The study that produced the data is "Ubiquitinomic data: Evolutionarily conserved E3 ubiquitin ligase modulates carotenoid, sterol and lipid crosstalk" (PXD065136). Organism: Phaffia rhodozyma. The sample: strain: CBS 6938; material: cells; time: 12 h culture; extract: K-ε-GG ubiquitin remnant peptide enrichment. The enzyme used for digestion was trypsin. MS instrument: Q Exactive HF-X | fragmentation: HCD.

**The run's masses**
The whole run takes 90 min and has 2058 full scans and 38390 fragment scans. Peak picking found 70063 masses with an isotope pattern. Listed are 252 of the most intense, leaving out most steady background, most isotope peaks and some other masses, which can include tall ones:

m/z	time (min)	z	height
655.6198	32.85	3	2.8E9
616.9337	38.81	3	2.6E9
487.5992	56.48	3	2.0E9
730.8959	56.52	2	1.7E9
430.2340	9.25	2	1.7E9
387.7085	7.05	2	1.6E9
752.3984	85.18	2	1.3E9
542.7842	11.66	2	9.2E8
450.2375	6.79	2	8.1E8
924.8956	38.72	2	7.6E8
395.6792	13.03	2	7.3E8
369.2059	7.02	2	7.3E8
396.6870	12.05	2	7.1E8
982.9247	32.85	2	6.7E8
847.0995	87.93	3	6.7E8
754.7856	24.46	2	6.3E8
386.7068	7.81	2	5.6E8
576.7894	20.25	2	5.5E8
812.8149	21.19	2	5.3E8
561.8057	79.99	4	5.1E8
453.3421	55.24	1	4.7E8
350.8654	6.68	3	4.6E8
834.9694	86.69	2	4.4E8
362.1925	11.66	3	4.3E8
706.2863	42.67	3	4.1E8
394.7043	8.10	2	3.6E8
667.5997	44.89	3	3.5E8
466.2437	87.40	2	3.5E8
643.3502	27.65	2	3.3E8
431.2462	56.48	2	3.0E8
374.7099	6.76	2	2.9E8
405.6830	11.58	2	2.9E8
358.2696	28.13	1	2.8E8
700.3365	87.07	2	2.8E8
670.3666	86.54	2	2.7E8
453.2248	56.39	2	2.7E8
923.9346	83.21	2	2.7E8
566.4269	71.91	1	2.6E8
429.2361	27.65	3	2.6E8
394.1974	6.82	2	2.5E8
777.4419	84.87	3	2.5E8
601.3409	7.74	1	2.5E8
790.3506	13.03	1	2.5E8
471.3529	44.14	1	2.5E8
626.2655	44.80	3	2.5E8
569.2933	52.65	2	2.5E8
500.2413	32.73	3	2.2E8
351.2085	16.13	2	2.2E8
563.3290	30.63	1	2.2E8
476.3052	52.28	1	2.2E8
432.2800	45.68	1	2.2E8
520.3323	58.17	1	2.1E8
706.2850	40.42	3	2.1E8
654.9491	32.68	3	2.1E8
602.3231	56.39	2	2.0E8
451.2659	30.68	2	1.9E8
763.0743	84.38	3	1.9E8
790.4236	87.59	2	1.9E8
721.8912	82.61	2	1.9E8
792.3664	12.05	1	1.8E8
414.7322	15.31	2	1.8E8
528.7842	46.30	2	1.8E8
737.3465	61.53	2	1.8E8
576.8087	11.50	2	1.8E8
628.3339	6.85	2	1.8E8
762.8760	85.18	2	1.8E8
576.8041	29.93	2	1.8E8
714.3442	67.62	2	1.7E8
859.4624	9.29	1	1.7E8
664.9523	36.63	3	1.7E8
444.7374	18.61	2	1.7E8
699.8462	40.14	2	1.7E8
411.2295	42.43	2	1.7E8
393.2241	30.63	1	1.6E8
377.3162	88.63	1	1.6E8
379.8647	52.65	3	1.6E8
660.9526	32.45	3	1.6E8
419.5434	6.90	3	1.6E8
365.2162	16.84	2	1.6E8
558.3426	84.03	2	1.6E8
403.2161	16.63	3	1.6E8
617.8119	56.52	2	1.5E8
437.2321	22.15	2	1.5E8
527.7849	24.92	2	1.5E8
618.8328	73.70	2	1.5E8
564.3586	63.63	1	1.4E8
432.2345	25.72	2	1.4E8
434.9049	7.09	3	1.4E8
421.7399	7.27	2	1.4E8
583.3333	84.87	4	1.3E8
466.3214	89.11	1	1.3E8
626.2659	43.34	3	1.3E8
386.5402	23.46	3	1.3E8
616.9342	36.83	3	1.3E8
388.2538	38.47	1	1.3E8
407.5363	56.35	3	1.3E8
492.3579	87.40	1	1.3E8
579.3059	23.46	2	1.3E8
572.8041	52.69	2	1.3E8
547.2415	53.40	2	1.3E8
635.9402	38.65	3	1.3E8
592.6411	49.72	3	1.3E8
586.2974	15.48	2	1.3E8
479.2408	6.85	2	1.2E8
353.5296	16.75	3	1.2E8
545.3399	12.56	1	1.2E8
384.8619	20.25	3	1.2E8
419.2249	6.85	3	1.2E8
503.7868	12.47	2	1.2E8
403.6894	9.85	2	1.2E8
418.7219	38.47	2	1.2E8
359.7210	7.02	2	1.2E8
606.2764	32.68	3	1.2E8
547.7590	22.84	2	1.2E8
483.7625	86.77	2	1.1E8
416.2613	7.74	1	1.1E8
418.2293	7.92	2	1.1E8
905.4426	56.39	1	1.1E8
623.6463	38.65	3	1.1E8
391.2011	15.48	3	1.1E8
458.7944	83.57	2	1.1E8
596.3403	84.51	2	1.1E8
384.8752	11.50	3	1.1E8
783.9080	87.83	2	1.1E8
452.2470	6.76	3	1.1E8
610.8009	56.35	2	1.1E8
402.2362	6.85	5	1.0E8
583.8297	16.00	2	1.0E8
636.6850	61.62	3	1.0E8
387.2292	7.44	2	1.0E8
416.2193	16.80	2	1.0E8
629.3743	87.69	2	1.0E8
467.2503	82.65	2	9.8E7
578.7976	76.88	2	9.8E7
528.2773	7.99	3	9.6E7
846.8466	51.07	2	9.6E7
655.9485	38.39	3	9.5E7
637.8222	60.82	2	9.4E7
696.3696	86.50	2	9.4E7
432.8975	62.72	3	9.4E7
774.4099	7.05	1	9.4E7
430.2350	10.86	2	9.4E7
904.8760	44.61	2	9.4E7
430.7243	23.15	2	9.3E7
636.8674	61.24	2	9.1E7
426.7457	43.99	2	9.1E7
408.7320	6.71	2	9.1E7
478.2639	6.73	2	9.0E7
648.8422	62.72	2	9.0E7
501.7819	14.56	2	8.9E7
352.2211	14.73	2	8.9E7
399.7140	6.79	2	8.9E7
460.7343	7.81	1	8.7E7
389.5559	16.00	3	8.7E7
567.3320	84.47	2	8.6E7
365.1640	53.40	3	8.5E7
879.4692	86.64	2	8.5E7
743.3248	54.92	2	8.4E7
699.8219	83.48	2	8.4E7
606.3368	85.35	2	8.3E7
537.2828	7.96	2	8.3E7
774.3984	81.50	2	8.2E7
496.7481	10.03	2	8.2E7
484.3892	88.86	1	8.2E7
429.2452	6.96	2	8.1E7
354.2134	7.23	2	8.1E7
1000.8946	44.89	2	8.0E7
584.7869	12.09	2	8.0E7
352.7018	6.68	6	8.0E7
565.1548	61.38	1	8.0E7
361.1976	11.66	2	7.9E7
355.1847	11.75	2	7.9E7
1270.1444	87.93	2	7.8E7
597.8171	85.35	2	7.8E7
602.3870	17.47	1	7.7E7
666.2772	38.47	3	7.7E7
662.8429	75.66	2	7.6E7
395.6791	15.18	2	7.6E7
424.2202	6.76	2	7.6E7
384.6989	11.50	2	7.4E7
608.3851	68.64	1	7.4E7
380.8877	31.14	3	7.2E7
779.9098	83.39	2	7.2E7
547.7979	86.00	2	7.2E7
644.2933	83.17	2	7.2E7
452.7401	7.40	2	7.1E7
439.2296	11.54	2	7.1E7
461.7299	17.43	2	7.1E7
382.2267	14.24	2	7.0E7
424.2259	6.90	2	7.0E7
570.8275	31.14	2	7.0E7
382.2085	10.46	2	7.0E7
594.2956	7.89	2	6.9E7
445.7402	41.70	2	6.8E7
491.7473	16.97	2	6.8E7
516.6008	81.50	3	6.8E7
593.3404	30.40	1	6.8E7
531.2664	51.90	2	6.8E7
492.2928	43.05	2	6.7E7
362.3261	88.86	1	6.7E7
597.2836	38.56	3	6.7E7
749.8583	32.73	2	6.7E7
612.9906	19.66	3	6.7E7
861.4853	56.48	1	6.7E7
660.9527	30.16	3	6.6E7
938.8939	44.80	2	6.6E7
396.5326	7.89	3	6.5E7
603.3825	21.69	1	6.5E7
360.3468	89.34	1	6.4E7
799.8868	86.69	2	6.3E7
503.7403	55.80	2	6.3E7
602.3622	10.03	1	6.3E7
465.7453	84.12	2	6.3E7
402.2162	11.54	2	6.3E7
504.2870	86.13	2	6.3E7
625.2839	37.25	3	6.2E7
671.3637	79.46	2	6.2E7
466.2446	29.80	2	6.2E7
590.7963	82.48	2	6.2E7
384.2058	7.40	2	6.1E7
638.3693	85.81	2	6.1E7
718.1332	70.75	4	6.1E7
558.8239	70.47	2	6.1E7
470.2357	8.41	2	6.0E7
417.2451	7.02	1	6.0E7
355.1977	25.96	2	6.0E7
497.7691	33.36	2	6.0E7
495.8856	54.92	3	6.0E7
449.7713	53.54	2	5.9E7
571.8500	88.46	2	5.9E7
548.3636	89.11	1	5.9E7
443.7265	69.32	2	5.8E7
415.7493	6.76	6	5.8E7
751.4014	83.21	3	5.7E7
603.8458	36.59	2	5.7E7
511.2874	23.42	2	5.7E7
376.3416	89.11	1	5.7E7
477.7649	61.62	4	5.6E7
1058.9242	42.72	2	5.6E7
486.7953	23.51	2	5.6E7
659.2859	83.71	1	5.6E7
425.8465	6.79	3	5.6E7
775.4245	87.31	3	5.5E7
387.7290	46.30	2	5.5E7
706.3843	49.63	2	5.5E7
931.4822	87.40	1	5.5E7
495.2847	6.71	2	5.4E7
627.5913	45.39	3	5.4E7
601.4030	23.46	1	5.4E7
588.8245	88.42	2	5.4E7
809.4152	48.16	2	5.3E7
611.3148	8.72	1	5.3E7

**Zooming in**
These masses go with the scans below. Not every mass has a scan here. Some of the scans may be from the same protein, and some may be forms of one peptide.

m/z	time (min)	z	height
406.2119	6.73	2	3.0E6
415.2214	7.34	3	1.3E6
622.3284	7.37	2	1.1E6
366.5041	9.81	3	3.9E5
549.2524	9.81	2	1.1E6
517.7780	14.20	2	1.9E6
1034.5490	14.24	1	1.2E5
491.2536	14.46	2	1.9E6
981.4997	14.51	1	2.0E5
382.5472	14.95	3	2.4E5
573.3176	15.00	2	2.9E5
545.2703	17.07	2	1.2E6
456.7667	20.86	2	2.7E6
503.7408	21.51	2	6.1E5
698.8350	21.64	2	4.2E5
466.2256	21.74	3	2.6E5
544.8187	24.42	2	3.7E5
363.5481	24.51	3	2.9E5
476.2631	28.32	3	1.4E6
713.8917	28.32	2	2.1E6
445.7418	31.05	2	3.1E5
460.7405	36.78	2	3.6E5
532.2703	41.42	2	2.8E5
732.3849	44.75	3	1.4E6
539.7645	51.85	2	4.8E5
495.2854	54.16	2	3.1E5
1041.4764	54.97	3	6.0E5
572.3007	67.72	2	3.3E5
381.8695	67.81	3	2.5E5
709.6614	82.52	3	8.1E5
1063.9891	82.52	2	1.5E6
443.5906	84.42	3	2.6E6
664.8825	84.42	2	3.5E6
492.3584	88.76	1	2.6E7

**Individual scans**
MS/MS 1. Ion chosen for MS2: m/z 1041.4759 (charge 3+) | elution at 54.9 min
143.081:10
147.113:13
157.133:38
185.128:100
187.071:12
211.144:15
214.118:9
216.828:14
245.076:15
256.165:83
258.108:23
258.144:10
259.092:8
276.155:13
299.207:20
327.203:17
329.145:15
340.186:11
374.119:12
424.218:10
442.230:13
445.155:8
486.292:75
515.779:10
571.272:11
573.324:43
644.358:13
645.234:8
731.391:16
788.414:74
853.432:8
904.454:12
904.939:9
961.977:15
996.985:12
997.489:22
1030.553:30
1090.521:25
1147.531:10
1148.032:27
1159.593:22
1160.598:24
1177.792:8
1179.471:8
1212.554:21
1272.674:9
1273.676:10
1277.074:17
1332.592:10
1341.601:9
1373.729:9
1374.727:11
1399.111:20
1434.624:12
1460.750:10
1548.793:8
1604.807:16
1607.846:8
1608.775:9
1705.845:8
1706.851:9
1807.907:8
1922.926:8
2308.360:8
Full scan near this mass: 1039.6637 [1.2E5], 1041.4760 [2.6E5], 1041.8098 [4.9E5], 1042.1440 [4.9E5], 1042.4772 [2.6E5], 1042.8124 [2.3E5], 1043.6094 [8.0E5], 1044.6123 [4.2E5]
Fragment ions:
| m/z | ion |
|---|---|
| 147.113 | y1 |
| 276.155 | y2 |
| 486.292 | y4 |
| 573.324 | y5 |
| 644.358 | y6 |
| 731.391 | y7 |
| 788.414 | y8 |
| 1030.553 | y9 |
| 515.779 | y9^2+ |
| 1159.593 | y10 |
| 1272.674 | y11 |
| 1373.729 | y12 |
| 1460.750 | y13 |
| 1604.807 | y15 |
| 1705.845 | y16 |
| 853.432 | y16^2+ |
| 996.985 | y19^2+ |
| 1147.531 | y22^2+ |
| 185.128 | b2 |
| 256.165 | b3 |
| 327.203 | b4 |
| 442.230 | b5 |
| 571.272 | b6 |
| 258.144 | y2-H2O |
| 1332.592 | y25-NH3^2+ |
| 424.218 | b5-H2O |
| 157.133 | a2 |
| 299.207 | a4 |
| 143.081 | int(AA) |
| 187.071 | int(AD) |
| 211.144 | int(PL) |
| 214.118 | int(AAA) |
| 245.076 | int(DE) |
| 258.108 | int(AAD) |
| 259.092 | int(EE) |
| 329.145 | int(AAAD) |
| 340.186 | int(PLE) |
| 374.119 | int(DEE) |
| 445.155 | int(ADEE) |
| 997.489 | y19^2+ isotope |
| 1160.598 | y10 isotope |
| 1273.676 | y11 isotope |
| 1374.727 | y12 isotope |
| 1706.851 | y16 isotope |
Suggested sequence: LAAADEEEDGEADTTGSSTLEK(gg)GSASPLEK, 0.99
Protein: p-loop containing nucleoside triphosphate hydrolase protein (A0A0F7SFD7, Phaffia rhodozyma)

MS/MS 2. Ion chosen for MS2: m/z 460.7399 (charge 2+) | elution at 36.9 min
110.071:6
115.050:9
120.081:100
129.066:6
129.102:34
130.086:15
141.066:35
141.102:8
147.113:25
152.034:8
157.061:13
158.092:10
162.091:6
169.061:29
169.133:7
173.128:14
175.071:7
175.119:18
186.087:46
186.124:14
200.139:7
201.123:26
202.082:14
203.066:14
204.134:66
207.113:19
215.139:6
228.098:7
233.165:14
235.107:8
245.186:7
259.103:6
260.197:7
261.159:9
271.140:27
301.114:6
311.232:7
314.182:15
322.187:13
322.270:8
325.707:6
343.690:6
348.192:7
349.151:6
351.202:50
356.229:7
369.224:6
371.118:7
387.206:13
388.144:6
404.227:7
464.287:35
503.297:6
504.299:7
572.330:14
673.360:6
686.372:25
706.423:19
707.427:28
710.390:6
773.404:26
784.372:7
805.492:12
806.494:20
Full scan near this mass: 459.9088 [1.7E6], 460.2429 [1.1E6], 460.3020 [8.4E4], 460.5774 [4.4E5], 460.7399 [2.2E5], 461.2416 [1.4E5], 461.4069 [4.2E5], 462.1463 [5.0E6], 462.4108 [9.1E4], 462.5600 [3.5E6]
Fragment ions:
| m/z | ion |
|---|---|
| 175.119 | y1 |
| 322.187 | y2 |
| 572.330 | y4 |
| 686.372 | y5 |
| 343.690 | y5^2+ |
| 773.404 | y6 |
| 387.206 | y6^2+ |
| 235.107 | b2 |
| 349.151 | b3 |
| 158.092 | y1-NH3 |
| 207.113 | a2 |
| 110.071 | Imm-H |
| 120.081 | Imm-F |
Suggested sequence: FSNIHFR, 0.98
Protein: p-loop containing nucleoside triphosphate hydrolase protein (A0A0F7SFD7, Phaffia rhodozyma)

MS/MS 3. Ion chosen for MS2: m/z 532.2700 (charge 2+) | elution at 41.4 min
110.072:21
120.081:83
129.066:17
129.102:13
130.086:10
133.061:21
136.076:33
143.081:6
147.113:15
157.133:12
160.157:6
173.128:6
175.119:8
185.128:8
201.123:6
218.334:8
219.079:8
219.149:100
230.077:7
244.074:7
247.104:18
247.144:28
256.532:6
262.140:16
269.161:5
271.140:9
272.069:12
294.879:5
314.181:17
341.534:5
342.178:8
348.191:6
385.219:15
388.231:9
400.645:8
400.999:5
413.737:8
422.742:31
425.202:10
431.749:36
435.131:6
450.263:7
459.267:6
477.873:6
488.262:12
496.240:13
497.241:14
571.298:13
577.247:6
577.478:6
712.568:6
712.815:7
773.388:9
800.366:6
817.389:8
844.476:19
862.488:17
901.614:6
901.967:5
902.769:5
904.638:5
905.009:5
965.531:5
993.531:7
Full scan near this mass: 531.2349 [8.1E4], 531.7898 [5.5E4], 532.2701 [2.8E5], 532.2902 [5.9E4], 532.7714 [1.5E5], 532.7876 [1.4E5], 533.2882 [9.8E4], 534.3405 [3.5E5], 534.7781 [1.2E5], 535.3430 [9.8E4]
Fragment ions:
| m/z | ion |
|---|---|
| 133.061 | y1 |
| 247.104 | y2 |
| 817.389 | y6 |
| 247.144 | b2 |
| 230.077 | y2-NH3 |
| 800.366 | y6-NH3 |
| 219.149 | a2 |
| 385.219 | int(AK(gg)A) |
| 571.298 | int(AK(gg)AW) |
| 120.081 | Imm-F |
Suggested sequence: FVAK(gg)AWNN, 0.35
Protein: 5' nucleotidase (A0A0F7SUZ8, Phaffia rhodozyma), if the peptide is right

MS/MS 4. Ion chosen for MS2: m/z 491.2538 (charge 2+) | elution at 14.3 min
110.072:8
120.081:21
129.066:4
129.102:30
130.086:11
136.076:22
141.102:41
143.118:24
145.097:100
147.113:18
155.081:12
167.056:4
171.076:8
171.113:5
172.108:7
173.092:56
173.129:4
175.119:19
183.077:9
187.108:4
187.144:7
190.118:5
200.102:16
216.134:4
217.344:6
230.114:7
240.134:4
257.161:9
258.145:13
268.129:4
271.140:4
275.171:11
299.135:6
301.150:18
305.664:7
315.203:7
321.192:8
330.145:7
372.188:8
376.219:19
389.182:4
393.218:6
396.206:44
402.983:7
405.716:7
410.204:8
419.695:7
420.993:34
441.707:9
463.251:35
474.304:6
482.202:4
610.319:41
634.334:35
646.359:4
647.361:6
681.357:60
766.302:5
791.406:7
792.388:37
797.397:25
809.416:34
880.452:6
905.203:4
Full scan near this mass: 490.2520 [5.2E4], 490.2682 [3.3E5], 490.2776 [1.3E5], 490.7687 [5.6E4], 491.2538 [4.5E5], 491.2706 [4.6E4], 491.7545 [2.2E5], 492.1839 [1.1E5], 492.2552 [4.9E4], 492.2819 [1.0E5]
Fragment ions:
| m/z | ion |
|---|---|
| 147.113 | y1 |
| 275.171 | y2 |
| 376.219 | y3 |
| 463.251 | y4 |
| 610.319 | y5 |
| 305.664 | y5^2+ |
| 681.357 | y6 |
| 809.416 | y7 |
| 880.452 | y8 |
| 173.092 | b2 |
| 301.150 | b3 |
| 372.188 | b4 |
| 129.102 | y1-H2O |
| 130.086 | y1-NH3 |
| 257.161 | y2-H2O |
| 258.145 | y2-NH3 |
| 791.406 | y7-H2O |
| 792.388 | y7-NH3 |
| 396.206 | y7-H2O^2+ |
| 155.081 | b2-H2O |
| 145.097 | a2 |
| 172.108 | int(AQ-CO) |
| 200.102 | int(AQ) |
| 230.114 | int(TQ) |
| 271.140 | int(AQA) |
| 120.081 | Imm-F |
Suggested sequence: TAQAFSTQK, 0.99
Protein: p-loop containing nucleoside triphosphate hydrolase protein (A0A0F7SFD7, Phaffia rhodozyma)

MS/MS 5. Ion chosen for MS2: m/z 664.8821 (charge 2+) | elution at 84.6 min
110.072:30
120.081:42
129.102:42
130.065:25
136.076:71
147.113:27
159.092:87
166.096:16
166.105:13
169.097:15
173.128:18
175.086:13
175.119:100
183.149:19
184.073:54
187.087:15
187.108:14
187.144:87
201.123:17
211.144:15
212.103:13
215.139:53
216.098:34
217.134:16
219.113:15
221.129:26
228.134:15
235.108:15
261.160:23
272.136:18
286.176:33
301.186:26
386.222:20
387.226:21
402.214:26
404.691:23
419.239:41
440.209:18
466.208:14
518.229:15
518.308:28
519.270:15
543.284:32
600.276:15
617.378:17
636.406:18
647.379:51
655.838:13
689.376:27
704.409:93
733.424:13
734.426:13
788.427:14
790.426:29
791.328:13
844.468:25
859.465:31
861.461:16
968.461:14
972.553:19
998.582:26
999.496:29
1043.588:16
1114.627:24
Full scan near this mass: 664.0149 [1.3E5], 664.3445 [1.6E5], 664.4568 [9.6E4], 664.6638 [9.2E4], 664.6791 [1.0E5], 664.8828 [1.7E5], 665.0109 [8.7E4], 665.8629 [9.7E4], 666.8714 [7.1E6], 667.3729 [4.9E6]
Fragment ions:
| m/z | ion |
|---|---|
| 147.113 | y1 |
| 859.465 | y7 |
| 972.553 | y8 |
| 1043.588 | y9 |
| 1114.627 | y10 |
| 215.139 | b2 |
| 286.176 | b3 |
| 129.102 | y1-H2O |
| 187.144 | a2 |
| 110.072 | Imm-H |
| 120.081 | Imm-F |
Suggested sequence: TLAALFDSHIIK, 0.99
Protein: p-loop containing nucleoside triphosphate hydrolase protein (A0A0F7SFD7, Phaffia rhodozyma)
Apparently also in the isolation window: AGWSFVHSSQTVSVVPFR (3+), giving y1 175.119, y3 419.239, y4 518.308, y5 617.378, y6 704.409

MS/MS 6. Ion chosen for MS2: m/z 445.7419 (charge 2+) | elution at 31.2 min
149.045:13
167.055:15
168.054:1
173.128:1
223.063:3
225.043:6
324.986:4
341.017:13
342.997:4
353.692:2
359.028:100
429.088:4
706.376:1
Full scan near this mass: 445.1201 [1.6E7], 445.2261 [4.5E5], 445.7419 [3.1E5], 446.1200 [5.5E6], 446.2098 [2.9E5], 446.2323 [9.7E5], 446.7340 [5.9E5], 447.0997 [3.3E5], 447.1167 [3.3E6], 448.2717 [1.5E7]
Fragment ions: nothing assigned
Suggested sequence: GMLLSGGQK, 0.60
Protein: p-loop containing nucleoside triphosphate hydrolase protein (A0A0F7SFD7, Phaffia rhodozyma), if the peptide is right

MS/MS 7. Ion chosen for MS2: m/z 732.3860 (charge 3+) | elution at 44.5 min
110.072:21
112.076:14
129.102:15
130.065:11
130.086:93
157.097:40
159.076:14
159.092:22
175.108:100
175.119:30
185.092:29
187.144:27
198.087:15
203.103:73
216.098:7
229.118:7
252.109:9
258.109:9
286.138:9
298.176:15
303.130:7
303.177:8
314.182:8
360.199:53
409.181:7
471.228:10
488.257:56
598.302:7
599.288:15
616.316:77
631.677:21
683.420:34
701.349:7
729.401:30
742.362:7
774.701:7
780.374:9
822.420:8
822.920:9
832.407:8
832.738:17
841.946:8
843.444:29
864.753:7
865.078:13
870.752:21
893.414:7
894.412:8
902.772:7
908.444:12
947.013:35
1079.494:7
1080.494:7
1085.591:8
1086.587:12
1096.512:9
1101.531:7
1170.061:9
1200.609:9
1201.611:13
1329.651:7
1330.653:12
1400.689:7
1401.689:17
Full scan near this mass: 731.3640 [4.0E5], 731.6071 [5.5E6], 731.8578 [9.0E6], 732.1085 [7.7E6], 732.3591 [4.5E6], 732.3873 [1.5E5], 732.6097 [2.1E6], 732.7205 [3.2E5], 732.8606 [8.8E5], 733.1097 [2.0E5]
Fragment ions:
| m/z | ion |
|---|---|
| 175.119 | y1 |
| 303.177 | y2 |
| 683.420 | y6 |
| 841.946 | y13^2+ |
| 947.013 | y15^2+ |
| 216.098 | b3 |
| 303.130 | b4 |
| 198.087 | b3-H2O |
Suggested sequence: GSASPLEK(gg)EQNEKPLGLQR, 0.55 / GSASPLEKEQNEK(gg)PLGLQR, 0.35
Protein: p-loop containing nucleoside triphosphate hydrolase protein (A0A0F7SFD7, Phaffia rhodozyma)

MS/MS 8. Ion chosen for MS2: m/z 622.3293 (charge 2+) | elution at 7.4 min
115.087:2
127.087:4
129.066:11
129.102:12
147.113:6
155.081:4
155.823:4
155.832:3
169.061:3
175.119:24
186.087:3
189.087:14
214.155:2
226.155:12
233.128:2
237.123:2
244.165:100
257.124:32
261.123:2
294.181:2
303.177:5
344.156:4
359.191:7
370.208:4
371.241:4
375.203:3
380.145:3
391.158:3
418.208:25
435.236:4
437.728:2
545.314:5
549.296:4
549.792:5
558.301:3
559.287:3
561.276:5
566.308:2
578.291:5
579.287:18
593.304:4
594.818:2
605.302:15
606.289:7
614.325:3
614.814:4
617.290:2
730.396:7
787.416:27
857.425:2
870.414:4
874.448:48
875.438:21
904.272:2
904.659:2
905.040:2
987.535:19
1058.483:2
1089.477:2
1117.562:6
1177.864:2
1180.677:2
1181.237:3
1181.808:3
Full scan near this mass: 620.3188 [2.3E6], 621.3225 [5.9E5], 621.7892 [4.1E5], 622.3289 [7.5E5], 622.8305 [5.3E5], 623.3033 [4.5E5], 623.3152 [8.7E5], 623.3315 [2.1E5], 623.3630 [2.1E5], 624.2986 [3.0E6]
Fragment ions:
| m/z | ion |
|---|---|
| 175.119 | y1 |
| 303.177 | y2 |
| 545.314 | y3 |
| 730.396 | y5 |
| 787.416 | y6 |
| 874.448 | y7 |
| 437.728 | y7^2+ |
| 987.535 | y8 |
| 558.301 | y9^2+ |
| 129.066 | b2 |
| 257.124 | b3 |
| 370.208 | b4 |
| 857.425 | y7-NH3 |
| 549.296 | y9-H2O^2+ |
| 549.792 | y9-H2O^2+ isotope |
Suggested sequence: GAQLSGGQK(gg)QR, 0.99
Protein: p-loop containing nucleoside triphosphate hydrolase protein (A0A0F7SFD7, Phaffia rhodozyma)

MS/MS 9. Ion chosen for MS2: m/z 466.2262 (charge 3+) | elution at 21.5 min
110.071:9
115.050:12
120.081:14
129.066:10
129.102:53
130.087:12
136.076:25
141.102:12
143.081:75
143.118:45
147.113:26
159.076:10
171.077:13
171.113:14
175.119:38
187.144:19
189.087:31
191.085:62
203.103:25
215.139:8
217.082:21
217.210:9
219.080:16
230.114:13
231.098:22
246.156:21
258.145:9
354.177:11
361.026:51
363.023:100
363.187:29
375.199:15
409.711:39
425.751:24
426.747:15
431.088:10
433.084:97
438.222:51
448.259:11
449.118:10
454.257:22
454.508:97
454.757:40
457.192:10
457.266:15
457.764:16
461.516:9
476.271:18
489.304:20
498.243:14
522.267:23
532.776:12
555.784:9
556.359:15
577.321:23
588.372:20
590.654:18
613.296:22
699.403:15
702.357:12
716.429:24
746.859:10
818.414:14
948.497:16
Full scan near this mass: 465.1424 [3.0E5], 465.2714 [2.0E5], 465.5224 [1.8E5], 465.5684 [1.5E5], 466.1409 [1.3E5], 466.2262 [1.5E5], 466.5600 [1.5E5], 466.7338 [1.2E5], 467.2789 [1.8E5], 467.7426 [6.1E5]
Fragment ions:
| m/z | ion |
|---|---|
| 147.113 | y1 |
| 363.187 | y3 |
| 476.271 | y4 |
| 577.321 | y5 |
| 948.497 | y7 |
| 219.080 | b2 |
| 129.102 | y1-H2O |
| 130.087 | y1-NH3 |
| 258.145 | y2-H2O |
| 191.085 | a2 |
Suggested sequence: SMTEEK(gg)TLSEK, 0.90
Protein: p-loop containing nucleoside triphosphate hydrolase protein (A0A0F7SFD7, Phaffia rhodozyma)

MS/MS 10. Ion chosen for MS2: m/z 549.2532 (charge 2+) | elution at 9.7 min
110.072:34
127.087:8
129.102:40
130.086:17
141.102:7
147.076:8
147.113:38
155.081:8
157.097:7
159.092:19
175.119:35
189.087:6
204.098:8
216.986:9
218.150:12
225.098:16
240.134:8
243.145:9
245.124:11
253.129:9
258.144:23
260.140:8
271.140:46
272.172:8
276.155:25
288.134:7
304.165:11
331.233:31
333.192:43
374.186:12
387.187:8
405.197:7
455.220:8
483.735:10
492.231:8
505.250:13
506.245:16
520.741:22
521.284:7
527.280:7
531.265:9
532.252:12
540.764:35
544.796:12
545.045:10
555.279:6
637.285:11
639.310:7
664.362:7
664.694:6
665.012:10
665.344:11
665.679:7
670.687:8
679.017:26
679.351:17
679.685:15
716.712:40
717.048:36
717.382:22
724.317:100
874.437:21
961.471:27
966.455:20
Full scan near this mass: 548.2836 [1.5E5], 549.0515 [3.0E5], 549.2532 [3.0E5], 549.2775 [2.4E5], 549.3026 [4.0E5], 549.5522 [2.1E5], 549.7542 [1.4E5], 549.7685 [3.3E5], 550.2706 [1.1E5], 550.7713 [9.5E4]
Fragment ions:
| m/z | ion |
|---|---|
| 147.113 | y1 |
| 276.155 | y2 |
| 405.197 | y3 |
| 506.245 | y4 |
| 637.285 | y5 |
| 724.317 | y6 |
| 966.455 | y7 |
| 483.735 | y7^2+ |
| 374.186 | b2 |
| 129.102 | y1-H2O |
| 130.086 | y1-NH3 |
| 258.144 | y2-H2O |
| 387.187 | y3-H2O |
Suggested sequence: MK(gg)SMTEEK, 0.99
Protein: p-loop containing nucleoside triphosphate hydrolase protein (A0A0F7SFD7, Phaffia rhodozyma)

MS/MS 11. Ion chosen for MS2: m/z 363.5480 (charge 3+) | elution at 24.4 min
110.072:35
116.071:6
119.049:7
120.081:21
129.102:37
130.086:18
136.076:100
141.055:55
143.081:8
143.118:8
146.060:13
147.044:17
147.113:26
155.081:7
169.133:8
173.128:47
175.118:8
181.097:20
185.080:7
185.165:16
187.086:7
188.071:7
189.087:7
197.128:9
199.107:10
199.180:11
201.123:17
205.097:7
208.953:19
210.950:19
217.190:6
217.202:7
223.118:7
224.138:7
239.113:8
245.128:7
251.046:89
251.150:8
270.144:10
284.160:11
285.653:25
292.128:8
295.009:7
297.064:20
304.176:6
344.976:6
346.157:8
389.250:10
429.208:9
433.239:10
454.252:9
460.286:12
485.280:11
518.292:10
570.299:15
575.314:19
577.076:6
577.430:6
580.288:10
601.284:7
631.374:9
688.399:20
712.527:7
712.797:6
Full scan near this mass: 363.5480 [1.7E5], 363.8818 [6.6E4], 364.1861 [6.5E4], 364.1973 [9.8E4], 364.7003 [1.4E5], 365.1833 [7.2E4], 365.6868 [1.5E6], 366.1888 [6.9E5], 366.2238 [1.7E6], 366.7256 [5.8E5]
Fragment ions:
| m/z | ion |
|---|---|
| 147.113 | y1 |
| 389.250 | y2 |
| 460.286 | y3 |
| 575.314 | y4 |
| 688.399 | y5 |
| 201.123 | b2 |
| 129.102 | y1-H2O |
| 130.086 | y1-NH3 |
| 284.160 | b3-H2O |
| 173.128 | a2 |
Suggested sequence: LSTVIDAK(gg)K, 0.99
Protein: p-loop containing nucleoside triphosphate hydrolase protein (A0A0F7SFD7, Phaffia rhodozyma)

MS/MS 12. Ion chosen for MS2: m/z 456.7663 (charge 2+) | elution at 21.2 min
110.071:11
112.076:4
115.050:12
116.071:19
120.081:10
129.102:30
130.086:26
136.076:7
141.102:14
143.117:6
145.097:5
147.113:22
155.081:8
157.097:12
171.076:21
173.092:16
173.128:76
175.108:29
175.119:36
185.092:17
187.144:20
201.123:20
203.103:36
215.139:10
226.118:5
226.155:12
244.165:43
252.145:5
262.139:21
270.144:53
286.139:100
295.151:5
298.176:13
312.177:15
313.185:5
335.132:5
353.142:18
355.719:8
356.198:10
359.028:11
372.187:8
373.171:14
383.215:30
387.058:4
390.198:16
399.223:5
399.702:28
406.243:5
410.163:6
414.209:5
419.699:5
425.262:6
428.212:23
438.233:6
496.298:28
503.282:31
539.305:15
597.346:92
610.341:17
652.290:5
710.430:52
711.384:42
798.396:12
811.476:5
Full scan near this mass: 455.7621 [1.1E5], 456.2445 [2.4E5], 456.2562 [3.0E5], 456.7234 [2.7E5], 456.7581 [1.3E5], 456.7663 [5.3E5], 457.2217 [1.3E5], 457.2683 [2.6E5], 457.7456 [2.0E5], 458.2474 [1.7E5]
Fragment ions:
| m/z | ion |
|---|---|
| 175.119 | y1 |
| 312.177 | y2 |
| 383.215 | y3 |
| 496.298 | y4 |
| 597.346 | y5 |
| 710.430 | y6 |
| 355.719 | y6^2+ |
| 811.476 | y7 |
| 406.243 | y7^2+ |
| 203.103 | b2 |
| 295.151 | y2-NH3 |
| 185.092 | b2-H2O |
| 298.176 | b3-H2O |
| 399.223 | b4-H2O |
| 175.108 | a2 |
| 110.071 | Imm-H |
Suggested sequence: TTITIAHR, 0.99
Protein: p-loop containing nucleoside triphosphate hydrolase protein (A0A0F7SFD7, Phaffia rhodozyma)

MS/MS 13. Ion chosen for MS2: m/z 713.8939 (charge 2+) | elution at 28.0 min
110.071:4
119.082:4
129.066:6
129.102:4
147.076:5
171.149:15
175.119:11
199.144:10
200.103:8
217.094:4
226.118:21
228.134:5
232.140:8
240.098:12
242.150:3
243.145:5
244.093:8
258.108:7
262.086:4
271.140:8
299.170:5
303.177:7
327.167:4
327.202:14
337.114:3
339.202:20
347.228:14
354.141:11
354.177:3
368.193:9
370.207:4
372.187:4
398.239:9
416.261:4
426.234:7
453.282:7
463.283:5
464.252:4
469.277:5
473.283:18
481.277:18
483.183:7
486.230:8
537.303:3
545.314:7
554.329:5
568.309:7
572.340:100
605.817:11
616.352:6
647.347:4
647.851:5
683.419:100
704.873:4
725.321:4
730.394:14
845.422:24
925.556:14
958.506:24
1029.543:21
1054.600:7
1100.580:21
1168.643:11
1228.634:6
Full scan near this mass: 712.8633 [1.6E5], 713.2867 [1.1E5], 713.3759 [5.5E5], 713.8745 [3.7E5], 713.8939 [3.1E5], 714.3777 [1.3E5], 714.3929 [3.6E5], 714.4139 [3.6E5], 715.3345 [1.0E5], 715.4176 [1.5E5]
Fragment ions:
| m/z | ion |
|---|---|
| 175.119 | y1 |
| 232.140 | y2 |
| 545.314 | y4 |
| 616.352 | y5 |
| 730.394 | y6 |
| 845.422 | y7 |
| 958.506 | y8 |
| 1029.543 | y9 |
| 1100.580 | y10 |
| 1228.634 | y11 |
| 199.144 | b2 |
| 327.202 | b3 |
| 398.239 | b4 |
| 469.277 | b5 |
| 605.817 | y11-H2O^2+ |
| 171.149 | a2 |
| 271.140 | int(QAA) |
| 299.170 | int(VQA) |
| 370.207 | int(VQAA) |
Suggested sequence: VVQAALDNAAK(gg)GR, 0.99
Protein: p-loop containing nucleoside triphosphate hydrolase protein (A0A0F7SFD7, Phaffia rhodozyma)

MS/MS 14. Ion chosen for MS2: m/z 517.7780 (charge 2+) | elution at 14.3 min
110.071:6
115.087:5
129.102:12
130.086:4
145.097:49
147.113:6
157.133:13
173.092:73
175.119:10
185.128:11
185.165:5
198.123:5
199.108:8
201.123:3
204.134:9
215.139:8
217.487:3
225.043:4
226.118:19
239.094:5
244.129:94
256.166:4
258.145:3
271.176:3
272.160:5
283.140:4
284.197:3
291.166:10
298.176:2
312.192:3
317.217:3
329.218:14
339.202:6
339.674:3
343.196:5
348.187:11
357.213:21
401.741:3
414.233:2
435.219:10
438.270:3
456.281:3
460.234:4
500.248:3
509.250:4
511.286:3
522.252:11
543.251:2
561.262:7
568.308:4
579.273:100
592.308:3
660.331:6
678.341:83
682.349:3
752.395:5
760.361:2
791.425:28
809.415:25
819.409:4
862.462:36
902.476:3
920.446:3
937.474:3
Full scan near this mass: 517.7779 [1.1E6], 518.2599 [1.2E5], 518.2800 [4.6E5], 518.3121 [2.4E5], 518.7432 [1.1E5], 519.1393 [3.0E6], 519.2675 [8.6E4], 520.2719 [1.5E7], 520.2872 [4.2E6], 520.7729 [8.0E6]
Fragment ions:
| m/z | ion |
|---|---|
| 147.113 | y1 |
| 204.134 | y2 |
| 291.166 | y3 |
| 348.187 | y4 |
| 435.219 | y5 |
| 522.252 | y6 |
| 579.273 | y7 |
| 678.341 | y8 |
| 339.674 | y8^2+ |
| 791.425 | y9 |
| 862.462 | y10 |
| 173.092 | b2 |
| 244.129 | b3 |
| 357.213 | b4 |
| 456.281 | b5 |
| 129.102 | y1-H2O |
| 130.086 | y1-NH3 |
| 561.262 | y7-H2O |
| 660.331 | y8-H2O |
| 226.118 | b3-H2O |
| 339.202 | b4-H2O |
| 438.270 | b5-H2O |
| 145.097 | a2 |
| 329.218 | a4 |
| 157.133 | int(AL-CO) |
| 185.128 | int(AL) |
| 256.166 | int(AAL) |
| 284.197 | int(ALV) |
Suggested sequence: TAALVGSSGSGK, 0.99
Protein: p-loop containing nucleoside triphosphate hydrolase protein (A0A0F7SFD7, Phaffia rhodozyma)

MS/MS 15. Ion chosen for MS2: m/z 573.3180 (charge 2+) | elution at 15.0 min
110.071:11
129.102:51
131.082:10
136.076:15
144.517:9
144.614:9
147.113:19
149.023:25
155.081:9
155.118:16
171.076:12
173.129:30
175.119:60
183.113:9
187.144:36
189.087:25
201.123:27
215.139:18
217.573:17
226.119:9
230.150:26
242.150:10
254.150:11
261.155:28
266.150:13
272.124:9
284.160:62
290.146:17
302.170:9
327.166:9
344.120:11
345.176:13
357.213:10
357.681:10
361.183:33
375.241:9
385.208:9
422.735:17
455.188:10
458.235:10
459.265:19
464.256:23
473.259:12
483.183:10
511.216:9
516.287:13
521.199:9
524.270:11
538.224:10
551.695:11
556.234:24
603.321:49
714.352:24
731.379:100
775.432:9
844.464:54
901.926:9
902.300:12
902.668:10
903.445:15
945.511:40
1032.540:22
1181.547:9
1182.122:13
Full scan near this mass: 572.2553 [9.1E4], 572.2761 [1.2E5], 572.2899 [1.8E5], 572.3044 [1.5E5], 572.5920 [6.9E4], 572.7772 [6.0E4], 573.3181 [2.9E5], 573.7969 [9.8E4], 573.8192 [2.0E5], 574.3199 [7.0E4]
Fragment ions:
| m/z | ion |
|---|---|
| 175.119 | y1 |
| 290.146 | y2 |
| 361.183 | y3 |
| 603.321 | y4 |
| 731.379 | y5 |
| 844.464 | y6 |
| 422.735 | y6^2+ |
| 945.511 | y7 |
| 473.259 | y7^2+ |
| 1032.540 | y8 |
| 201.123 | b2 |
| 302.170 | b3 |
| 714.352 | y5-NH3 |
| 357.681 | y5-NH3^2+ |
| 464.256 | y7-H2O^2+ |
| 183.113 | b2-H2O |
| 284.160 | b3-H2O |
| 173.129 | a2 |
| 171.076 | int(ST-H2O) |
| 187.144 | int(TI-CO) |
| 189.087 | int(ST) |
| 215.139 | int(TI) |
| 242.150 | int(IQ) |
Suggested sequence: LSTIQK(gg)ADR, 0.99
Protein: p-loop containing nucleoside triphosphate hydrolase protein (A0A0F7SFD7, Phaffia rhodozyma)

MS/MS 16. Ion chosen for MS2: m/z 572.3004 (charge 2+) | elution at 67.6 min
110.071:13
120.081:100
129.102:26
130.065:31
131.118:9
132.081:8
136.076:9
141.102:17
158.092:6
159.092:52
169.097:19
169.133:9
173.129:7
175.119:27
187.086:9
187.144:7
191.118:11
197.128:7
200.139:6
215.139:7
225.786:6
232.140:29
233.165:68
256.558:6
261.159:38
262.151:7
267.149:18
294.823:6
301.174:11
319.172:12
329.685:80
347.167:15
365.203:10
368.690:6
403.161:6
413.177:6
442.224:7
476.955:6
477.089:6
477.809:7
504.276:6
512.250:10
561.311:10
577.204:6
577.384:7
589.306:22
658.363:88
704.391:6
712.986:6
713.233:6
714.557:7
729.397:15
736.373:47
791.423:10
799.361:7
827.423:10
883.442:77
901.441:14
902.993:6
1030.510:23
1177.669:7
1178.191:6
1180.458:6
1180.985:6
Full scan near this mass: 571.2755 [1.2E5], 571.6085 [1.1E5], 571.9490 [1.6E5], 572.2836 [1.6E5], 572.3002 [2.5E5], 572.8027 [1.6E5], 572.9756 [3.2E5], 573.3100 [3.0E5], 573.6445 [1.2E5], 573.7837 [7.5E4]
Fragment ions:
| m/z | ion |
|---|---|
| 175.119 | y1 |
| 232.140 | y2 |
| 347.167 | y3 |
| 589.306 | y4 |
| 736.373 | y5 |
| 368.690 | y5^2+ |
| 883.442 | y6 |
| 442.224 | y6^2+ |
| 1030.510 | y7 |
| 261.159 | b2 |
| 158.092 | y1-NH3 |
| 233.165 | a2 |
| 120.081 | Imm-F |
Suggested sequence: IFFFK(gg)DGR, 0.99
Protein: p-loop containing nucleoside triphosphate hydrolase protein (A0A0F7SFD7, Phaffia rhodozyma)

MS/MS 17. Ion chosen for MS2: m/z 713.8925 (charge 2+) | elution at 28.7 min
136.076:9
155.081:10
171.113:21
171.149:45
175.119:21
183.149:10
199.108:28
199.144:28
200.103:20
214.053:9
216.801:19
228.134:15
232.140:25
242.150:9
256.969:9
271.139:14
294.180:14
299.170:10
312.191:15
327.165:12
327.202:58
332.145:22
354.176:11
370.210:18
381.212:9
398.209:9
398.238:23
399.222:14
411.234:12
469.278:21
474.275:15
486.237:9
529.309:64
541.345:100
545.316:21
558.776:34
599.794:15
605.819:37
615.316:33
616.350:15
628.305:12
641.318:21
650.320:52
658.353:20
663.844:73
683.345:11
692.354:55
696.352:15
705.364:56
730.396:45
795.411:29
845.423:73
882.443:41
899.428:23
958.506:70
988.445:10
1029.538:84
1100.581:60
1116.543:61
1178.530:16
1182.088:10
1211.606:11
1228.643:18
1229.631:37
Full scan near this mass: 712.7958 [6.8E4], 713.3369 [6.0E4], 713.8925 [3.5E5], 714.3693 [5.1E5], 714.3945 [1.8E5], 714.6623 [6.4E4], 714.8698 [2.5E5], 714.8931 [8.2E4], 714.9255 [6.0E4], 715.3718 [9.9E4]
Same precursor as scan 13. Shared peaks include scan 13's y4, y5, y6, y7, y8, y9, y10 and y11.
Fragment ions:
| m/z | ion |
|---|---|
| 175.119 | y1 |
| 232.140 | y2 |
| 474.275 | y3 |
| 545.316 | y4 |
| 616.350 | y5 |
| 730.396 | y6 |
| 845.423 | y7 |
| 958.506 | y8 |
| 1029.538 | y9 |
| 1100.581 | y10 |
| 1228.643 | y11 |
| 199.144 | b2 |
| 327.202 | b3 |
| 398.238 | b4 |
| 469.278 | b5 |
| 1211.606 | y11-NH3 |
| 605.819 | y11-H2O^2+ |
| 381.212 | b4-NH3 |
| 171.149 | a2 |
| 271.139 | int(QAA) |
| 299.170 | int(VQA) |
| 370.210 | int(VQAA) |
Suggested sequence: VVQAALDNAAK(gg)GR, 0.99
Protein: p-loop containing nucleoside triphosphate hydrolase protein (A0A0F7SFD7, Phaffia rhodozyma)

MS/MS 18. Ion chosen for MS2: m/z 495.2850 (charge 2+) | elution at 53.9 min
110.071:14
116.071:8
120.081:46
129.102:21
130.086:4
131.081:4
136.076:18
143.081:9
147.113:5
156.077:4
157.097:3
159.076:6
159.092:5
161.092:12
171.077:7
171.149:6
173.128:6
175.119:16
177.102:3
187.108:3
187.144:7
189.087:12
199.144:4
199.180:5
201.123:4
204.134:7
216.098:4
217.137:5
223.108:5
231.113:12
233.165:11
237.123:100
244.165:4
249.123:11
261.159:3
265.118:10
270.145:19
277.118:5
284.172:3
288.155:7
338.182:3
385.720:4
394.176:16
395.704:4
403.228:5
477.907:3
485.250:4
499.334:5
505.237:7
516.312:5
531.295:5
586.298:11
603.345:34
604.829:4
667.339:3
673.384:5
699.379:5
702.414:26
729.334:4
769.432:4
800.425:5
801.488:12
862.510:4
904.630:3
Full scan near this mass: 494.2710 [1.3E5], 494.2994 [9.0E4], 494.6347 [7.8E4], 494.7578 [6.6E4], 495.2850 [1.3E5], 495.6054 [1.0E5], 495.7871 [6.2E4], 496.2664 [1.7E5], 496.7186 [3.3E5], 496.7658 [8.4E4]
Fragment ions:
| m/z | ion |
|---|---|
| 175.119 | y1 |
| 403.228 | y3 |
| 516.312 | y4 |
| 603.345 | y5 |
| 702.414 | y6 |
| 801.488 | y7 |
| 189.087 | b2 |
| 288.155 | b3 |
| 171.077 | b2-H2O |
| 270.145 | b3-H2O |
| 161.092 | a2 |
Suggested sequence: STVVSLVER, 0.99
Protein: p-loop containing nucleoside triphosphate hydrolase protein (A0A0F7SFD7, Phaffia rhodozyma)

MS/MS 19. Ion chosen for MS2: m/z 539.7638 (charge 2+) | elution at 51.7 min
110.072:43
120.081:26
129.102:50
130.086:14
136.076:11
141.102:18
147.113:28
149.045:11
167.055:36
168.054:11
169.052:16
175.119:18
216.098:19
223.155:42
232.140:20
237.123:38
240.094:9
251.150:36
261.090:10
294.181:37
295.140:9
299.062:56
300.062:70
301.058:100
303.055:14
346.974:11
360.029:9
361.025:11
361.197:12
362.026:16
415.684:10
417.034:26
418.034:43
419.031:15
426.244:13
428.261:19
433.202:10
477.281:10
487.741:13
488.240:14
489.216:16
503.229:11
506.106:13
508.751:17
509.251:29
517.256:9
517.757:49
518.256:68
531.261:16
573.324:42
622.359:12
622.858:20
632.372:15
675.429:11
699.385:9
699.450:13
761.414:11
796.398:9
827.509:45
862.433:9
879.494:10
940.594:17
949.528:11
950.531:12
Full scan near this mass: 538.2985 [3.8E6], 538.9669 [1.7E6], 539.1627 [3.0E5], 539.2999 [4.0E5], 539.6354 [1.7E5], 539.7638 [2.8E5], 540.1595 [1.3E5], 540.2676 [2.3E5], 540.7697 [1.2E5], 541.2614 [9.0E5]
Fragment ions:
| m/z | ion |
|---|---|
| 175.119 | y1 |
| 232.140 | y2 |
| 632.372 | y6 |
| 761.414 | y7 |
| 531.261 | precursor-NH3^2+ |
Suggested sequence: GEMESSLLGR, 0.65
Protein: Uncharacterized protein (A0A0F7SMF5, Phaffia rhodozyma), if the peptide is right

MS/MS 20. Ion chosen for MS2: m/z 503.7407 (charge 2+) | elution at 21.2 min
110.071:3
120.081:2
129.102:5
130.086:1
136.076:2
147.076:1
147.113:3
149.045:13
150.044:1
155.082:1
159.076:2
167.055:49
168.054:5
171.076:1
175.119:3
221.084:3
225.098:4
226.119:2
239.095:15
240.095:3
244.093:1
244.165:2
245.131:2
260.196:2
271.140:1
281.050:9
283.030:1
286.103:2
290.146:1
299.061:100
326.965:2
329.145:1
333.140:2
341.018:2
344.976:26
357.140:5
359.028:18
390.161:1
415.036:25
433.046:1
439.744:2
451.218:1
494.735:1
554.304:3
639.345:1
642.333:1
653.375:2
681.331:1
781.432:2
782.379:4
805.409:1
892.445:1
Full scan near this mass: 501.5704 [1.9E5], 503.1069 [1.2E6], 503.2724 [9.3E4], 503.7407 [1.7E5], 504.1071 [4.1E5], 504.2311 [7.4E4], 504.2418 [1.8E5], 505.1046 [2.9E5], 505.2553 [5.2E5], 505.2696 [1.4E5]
Fragment ions:
| m/z | ion |
|---|---|
| 147.113 | y1 |
| 642.333 | y5 |
| 805.409 | y6 |
| 892.445 | y7 |
| 129.102 | y1-H2O |
| 130.086 | y1-NH3 |
| 494.735 | precursor-H2O^2+ |
| 110.071 | Imm-H |
| 136.076 | Imm-Y |
Suggested sequence: NSYAWHTK, 0.90
Protein: 5' nucleotidase (A0A0F7SUZ8, Phaffia rhodozyma)

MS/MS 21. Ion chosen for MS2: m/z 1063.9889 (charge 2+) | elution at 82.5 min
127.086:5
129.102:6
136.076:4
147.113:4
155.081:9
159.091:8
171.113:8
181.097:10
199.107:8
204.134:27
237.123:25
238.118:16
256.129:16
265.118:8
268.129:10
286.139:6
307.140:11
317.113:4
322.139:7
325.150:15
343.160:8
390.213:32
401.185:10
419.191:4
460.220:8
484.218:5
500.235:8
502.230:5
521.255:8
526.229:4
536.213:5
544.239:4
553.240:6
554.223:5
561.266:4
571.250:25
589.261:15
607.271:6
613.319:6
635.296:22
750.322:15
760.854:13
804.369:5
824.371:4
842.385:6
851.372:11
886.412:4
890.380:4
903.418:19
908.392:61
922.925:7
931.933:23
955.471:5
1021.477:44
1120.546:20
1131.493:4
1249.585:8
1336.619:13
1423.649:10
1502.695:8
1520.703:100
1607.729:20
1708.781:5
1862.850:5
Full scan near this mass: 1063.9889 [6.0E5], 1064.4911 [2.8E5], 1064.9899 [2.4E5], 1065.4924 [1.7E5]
Fragment ions:
| m/z | ion |
|---|---|
| 147.113 | y1 |
| 204.134 | y2 |
| 390.213 | y3 |
| 521.255 | y4 |
| 635.296 | y5 |
| 750.322 | y6 |
| 851.372 | y7 |
| 908.392 | y8 |
| 1021.477 | y9 |
| 1120.546 | y10 |
| 1249.585 | y11 |
| 1336.619 | y12 |
| 1423.649 | y13 |
| 1520.703 | y14 |
| 760.854 | y14^2+ |
| 1607.729 | y15 |
| 804.369 | y15^2+ |
| 1708.781 | y16 |
| 903.418 | y17^2+ |
| 1862.850 | y18 |
| 931.933 | y18^2+ |
| 265.118 | b2 |
| 322.139 | b3 |
| 419.191 | b4 |
| 607.271 | b6 |
| 129.102 | y1-H2O |
| 890.380 | y8-H2O |
| 1502.695 | y14-H2O |
| 922.925 | y18-H2O^2+ |
| 401.185 | b4-H2O |
| 502.230 | b5-H2O |
| 589.261 | b6-H2O |
| 237.123 | a2 |
| 127.086 | int(GP-CO) |
| 155.081 | int(GP) |
| 171.113 | int(LG) |
| 181.097 | int(PT-H2O) |
| 199.107 | int(PT) |
| 238.118 | int(GPT-H2O) |
| 256.129 | int(GPT) |
| 268.129 | int(PTS-H2O) |
| 286.139 | int(PTS) |
| 343.160 | int(GPTS) |
| 500.235 | int(PSSEV) |
| 613.319 | int(PSSEVL) |
| 136.076 | Imm-Y |
| 159.091 | Imm-W |
Suggested sequence: TYGPTSPSSEVLGTDNMWGK, 0.99
Protein: 5' nucleotidase (A0A0F7SUZ8, Phaffia rhodozyma)

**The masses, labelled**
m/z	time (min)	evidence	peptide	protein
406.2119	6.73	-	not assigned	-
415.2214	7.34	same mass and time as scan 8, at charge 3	GAQLSGGQK(gg)QR	p-loop containing nucleoside triphosphate hydrolase protein (A0A0F7SFD7)
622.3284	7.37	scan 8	GAQLSGGQK(gg)QR	p-loop containing nucleoside triphosphate hydrolase protein (A0A0F7SFD7)
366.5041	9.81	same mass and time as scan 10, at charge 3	MK(gg)SMTEEK	p-loop containing nucleoside triphosphate hydrolase protein (A0A0F7SFD7)
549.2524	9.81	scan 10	MK(gg)SMTEEK	p-loop containing nucleoside triphosphate hydrolase protein (A0A0F7SFD7)
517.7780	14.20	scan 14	TAALVGSSGSGK	p-loop containing nucleoside triphosphate hydrolase protein (A0A0F7SFD7)
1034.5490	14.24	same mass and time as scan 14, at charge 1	TAALVGSSGSGK	p-loop containing nucleoside triphosphate hydrolase protein (A0A0F7SFD7)
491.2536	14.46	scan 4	TAQAFSTQK	p-loop containing nucleoside triphosphate hydrolase protein (A0A0F7SFD7)
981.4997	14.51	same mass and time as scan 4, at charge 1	TAQAFSTQK	p-loop containing nucleoside triphosphate hydrolase protein (A0A0F7SFD7)
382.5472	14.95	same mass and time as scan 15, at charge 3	LSTIQK(gg)ADR	p-loop containing nucleoside triphosphate hydrolase protein (A0A0F7SFD7)
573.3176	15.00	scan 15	LSTIQK(gg)ADR	p-loop containing nucleoside triphosphate hydrolase protein (A0A0F7SFD7)
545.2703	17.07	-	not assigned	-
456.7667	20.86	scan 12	TTITIAHR	p-loop containing nucleoside triphosphate hydrolase protein (A0A0F7SFD7)
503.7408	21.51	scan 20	NSYAWHTK	5' nucleotidase (A0A0F7SUZ8)
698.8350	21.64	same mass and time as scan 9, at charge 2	SMTEEK(gg)TLSEK	p-loop containing nucleoside triphosphate hydrolase protein (A0A0F7SFD7)
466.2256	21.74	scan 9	SMTEEK(gg)TLSEK	p-loop containing nucleoside triphosphate hydrolase protein (A0A0F7SFD7)
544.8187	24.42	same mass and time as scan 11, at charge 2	LSTVIDAK(gg)K	p-loop containing nucleoside triphosphate hydrolase protein (A0A0F7SFD7)
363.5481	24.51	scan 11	LSTVIDAK(gg)K	p-loop containing nucleoside triphosphate hydrolase protein (A0A0F7SFD7)
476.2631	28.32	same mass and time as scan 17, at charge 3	VVQAALDNAAK(gg)GR	p-loop containing nucleoside triphosphate hydrolase protein (A0A0F7SFD7)
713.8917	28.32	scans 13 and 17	VVQAALDNAAK(gg)GR	p-loop containing nucleoside triphosphate hydrolase protein (A0A0F7SFD7)
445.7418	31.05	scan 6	GMLLSGGQK (uncertain)	p-loop containing nucleoside triphosphate hydrolase protein (A0A0F7SFD7), if the peptide is right
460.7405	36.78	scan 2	FSNIHFR	p-loop containing nucleoside triphosphate hydrolase protein (A0A0F7SFD7)
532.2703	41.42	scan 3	FVAK(gg)AWNN (only a guess)	5' nucleotidase (A0A0F7SUZ8), if the peptide is right
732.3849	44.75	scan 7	GSASPLEK(gg)EQNEKPLGLQR (site uncertain)	p-loop containing nucleoside triphosphate hydrolase protein (A0A0F7SFD7)
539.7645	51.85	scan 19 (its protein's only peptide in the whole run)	GEMESSLLGR (uncertain)	Uncharacterized protein (A0A0F7SMF5), if the peptide is right (rests on one peptide)
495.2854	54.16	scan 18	STVVSLVER	p-loop containing nucleoside triphosphate hydrolase protein (A0A0F7SFD7)
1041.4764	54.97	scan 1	LAAADEEEDGEADTTGSSTLEK(gg)GSASPLEK	p-loop containing nucleoside triphosphate hydrolase protein (A0A0F7SFD7)
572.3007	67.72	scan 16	IFFFK(gg)DGR	p-loop containing nucleoside triphosphate hydrolase protein (A0A0F7SFD7)
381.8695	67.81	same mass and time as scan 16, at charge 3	IFFFK(gg)DGR	p-loop containing nucleoside triphosphate hydrolase protein (A0A0F7SFD7)
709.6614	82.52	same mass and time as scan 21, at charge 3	TYGPTSPSSEVLGTDNMWGK	5' nucleotidase (A0A0F7SUZ8)
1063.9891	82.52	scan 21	TYGPTSPSSEVLGTDNMWGK	5' nucleotidase (A0A0F7SUZ8)
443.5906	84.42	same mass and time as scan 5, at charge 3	TLAALFDSHIIK	p-loop containing nucleoside triphosphate hydrolase protein (A0A0F7SFD7)
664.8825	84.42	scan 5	TLAALFDSHIIK	p-loop containing nucleoside triphosphate hydrolase protein (A0A0F7SFD7)
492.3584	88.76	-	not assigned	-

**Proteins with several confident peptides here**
- Scans 1, 2, 4, 5, 7, 8, 9, 10, 11, 12, 13, 14, 15, 16, 17 and 18: 15 peptides of p-loop containing nucleoside triphosphate hydrolase protein (A0A0F7SFD7, Phaffia rhodozyma). These scans cover residues 1-13, 302-322, 461-481, 629-645, 679-719, 1093-1099, 1231-1241, 1271-1283 and 1292-1308 of its 1338 residues. Scan 6 may belong here too.
- Scans 20 and 21: 2 peptides of 5' nucleotidase (A0A0F7SUZ8, Phaffia rhodozyma). These scans cover residues 306-313 and 574-593 of its 601 residues. Scan 3 may belong here too.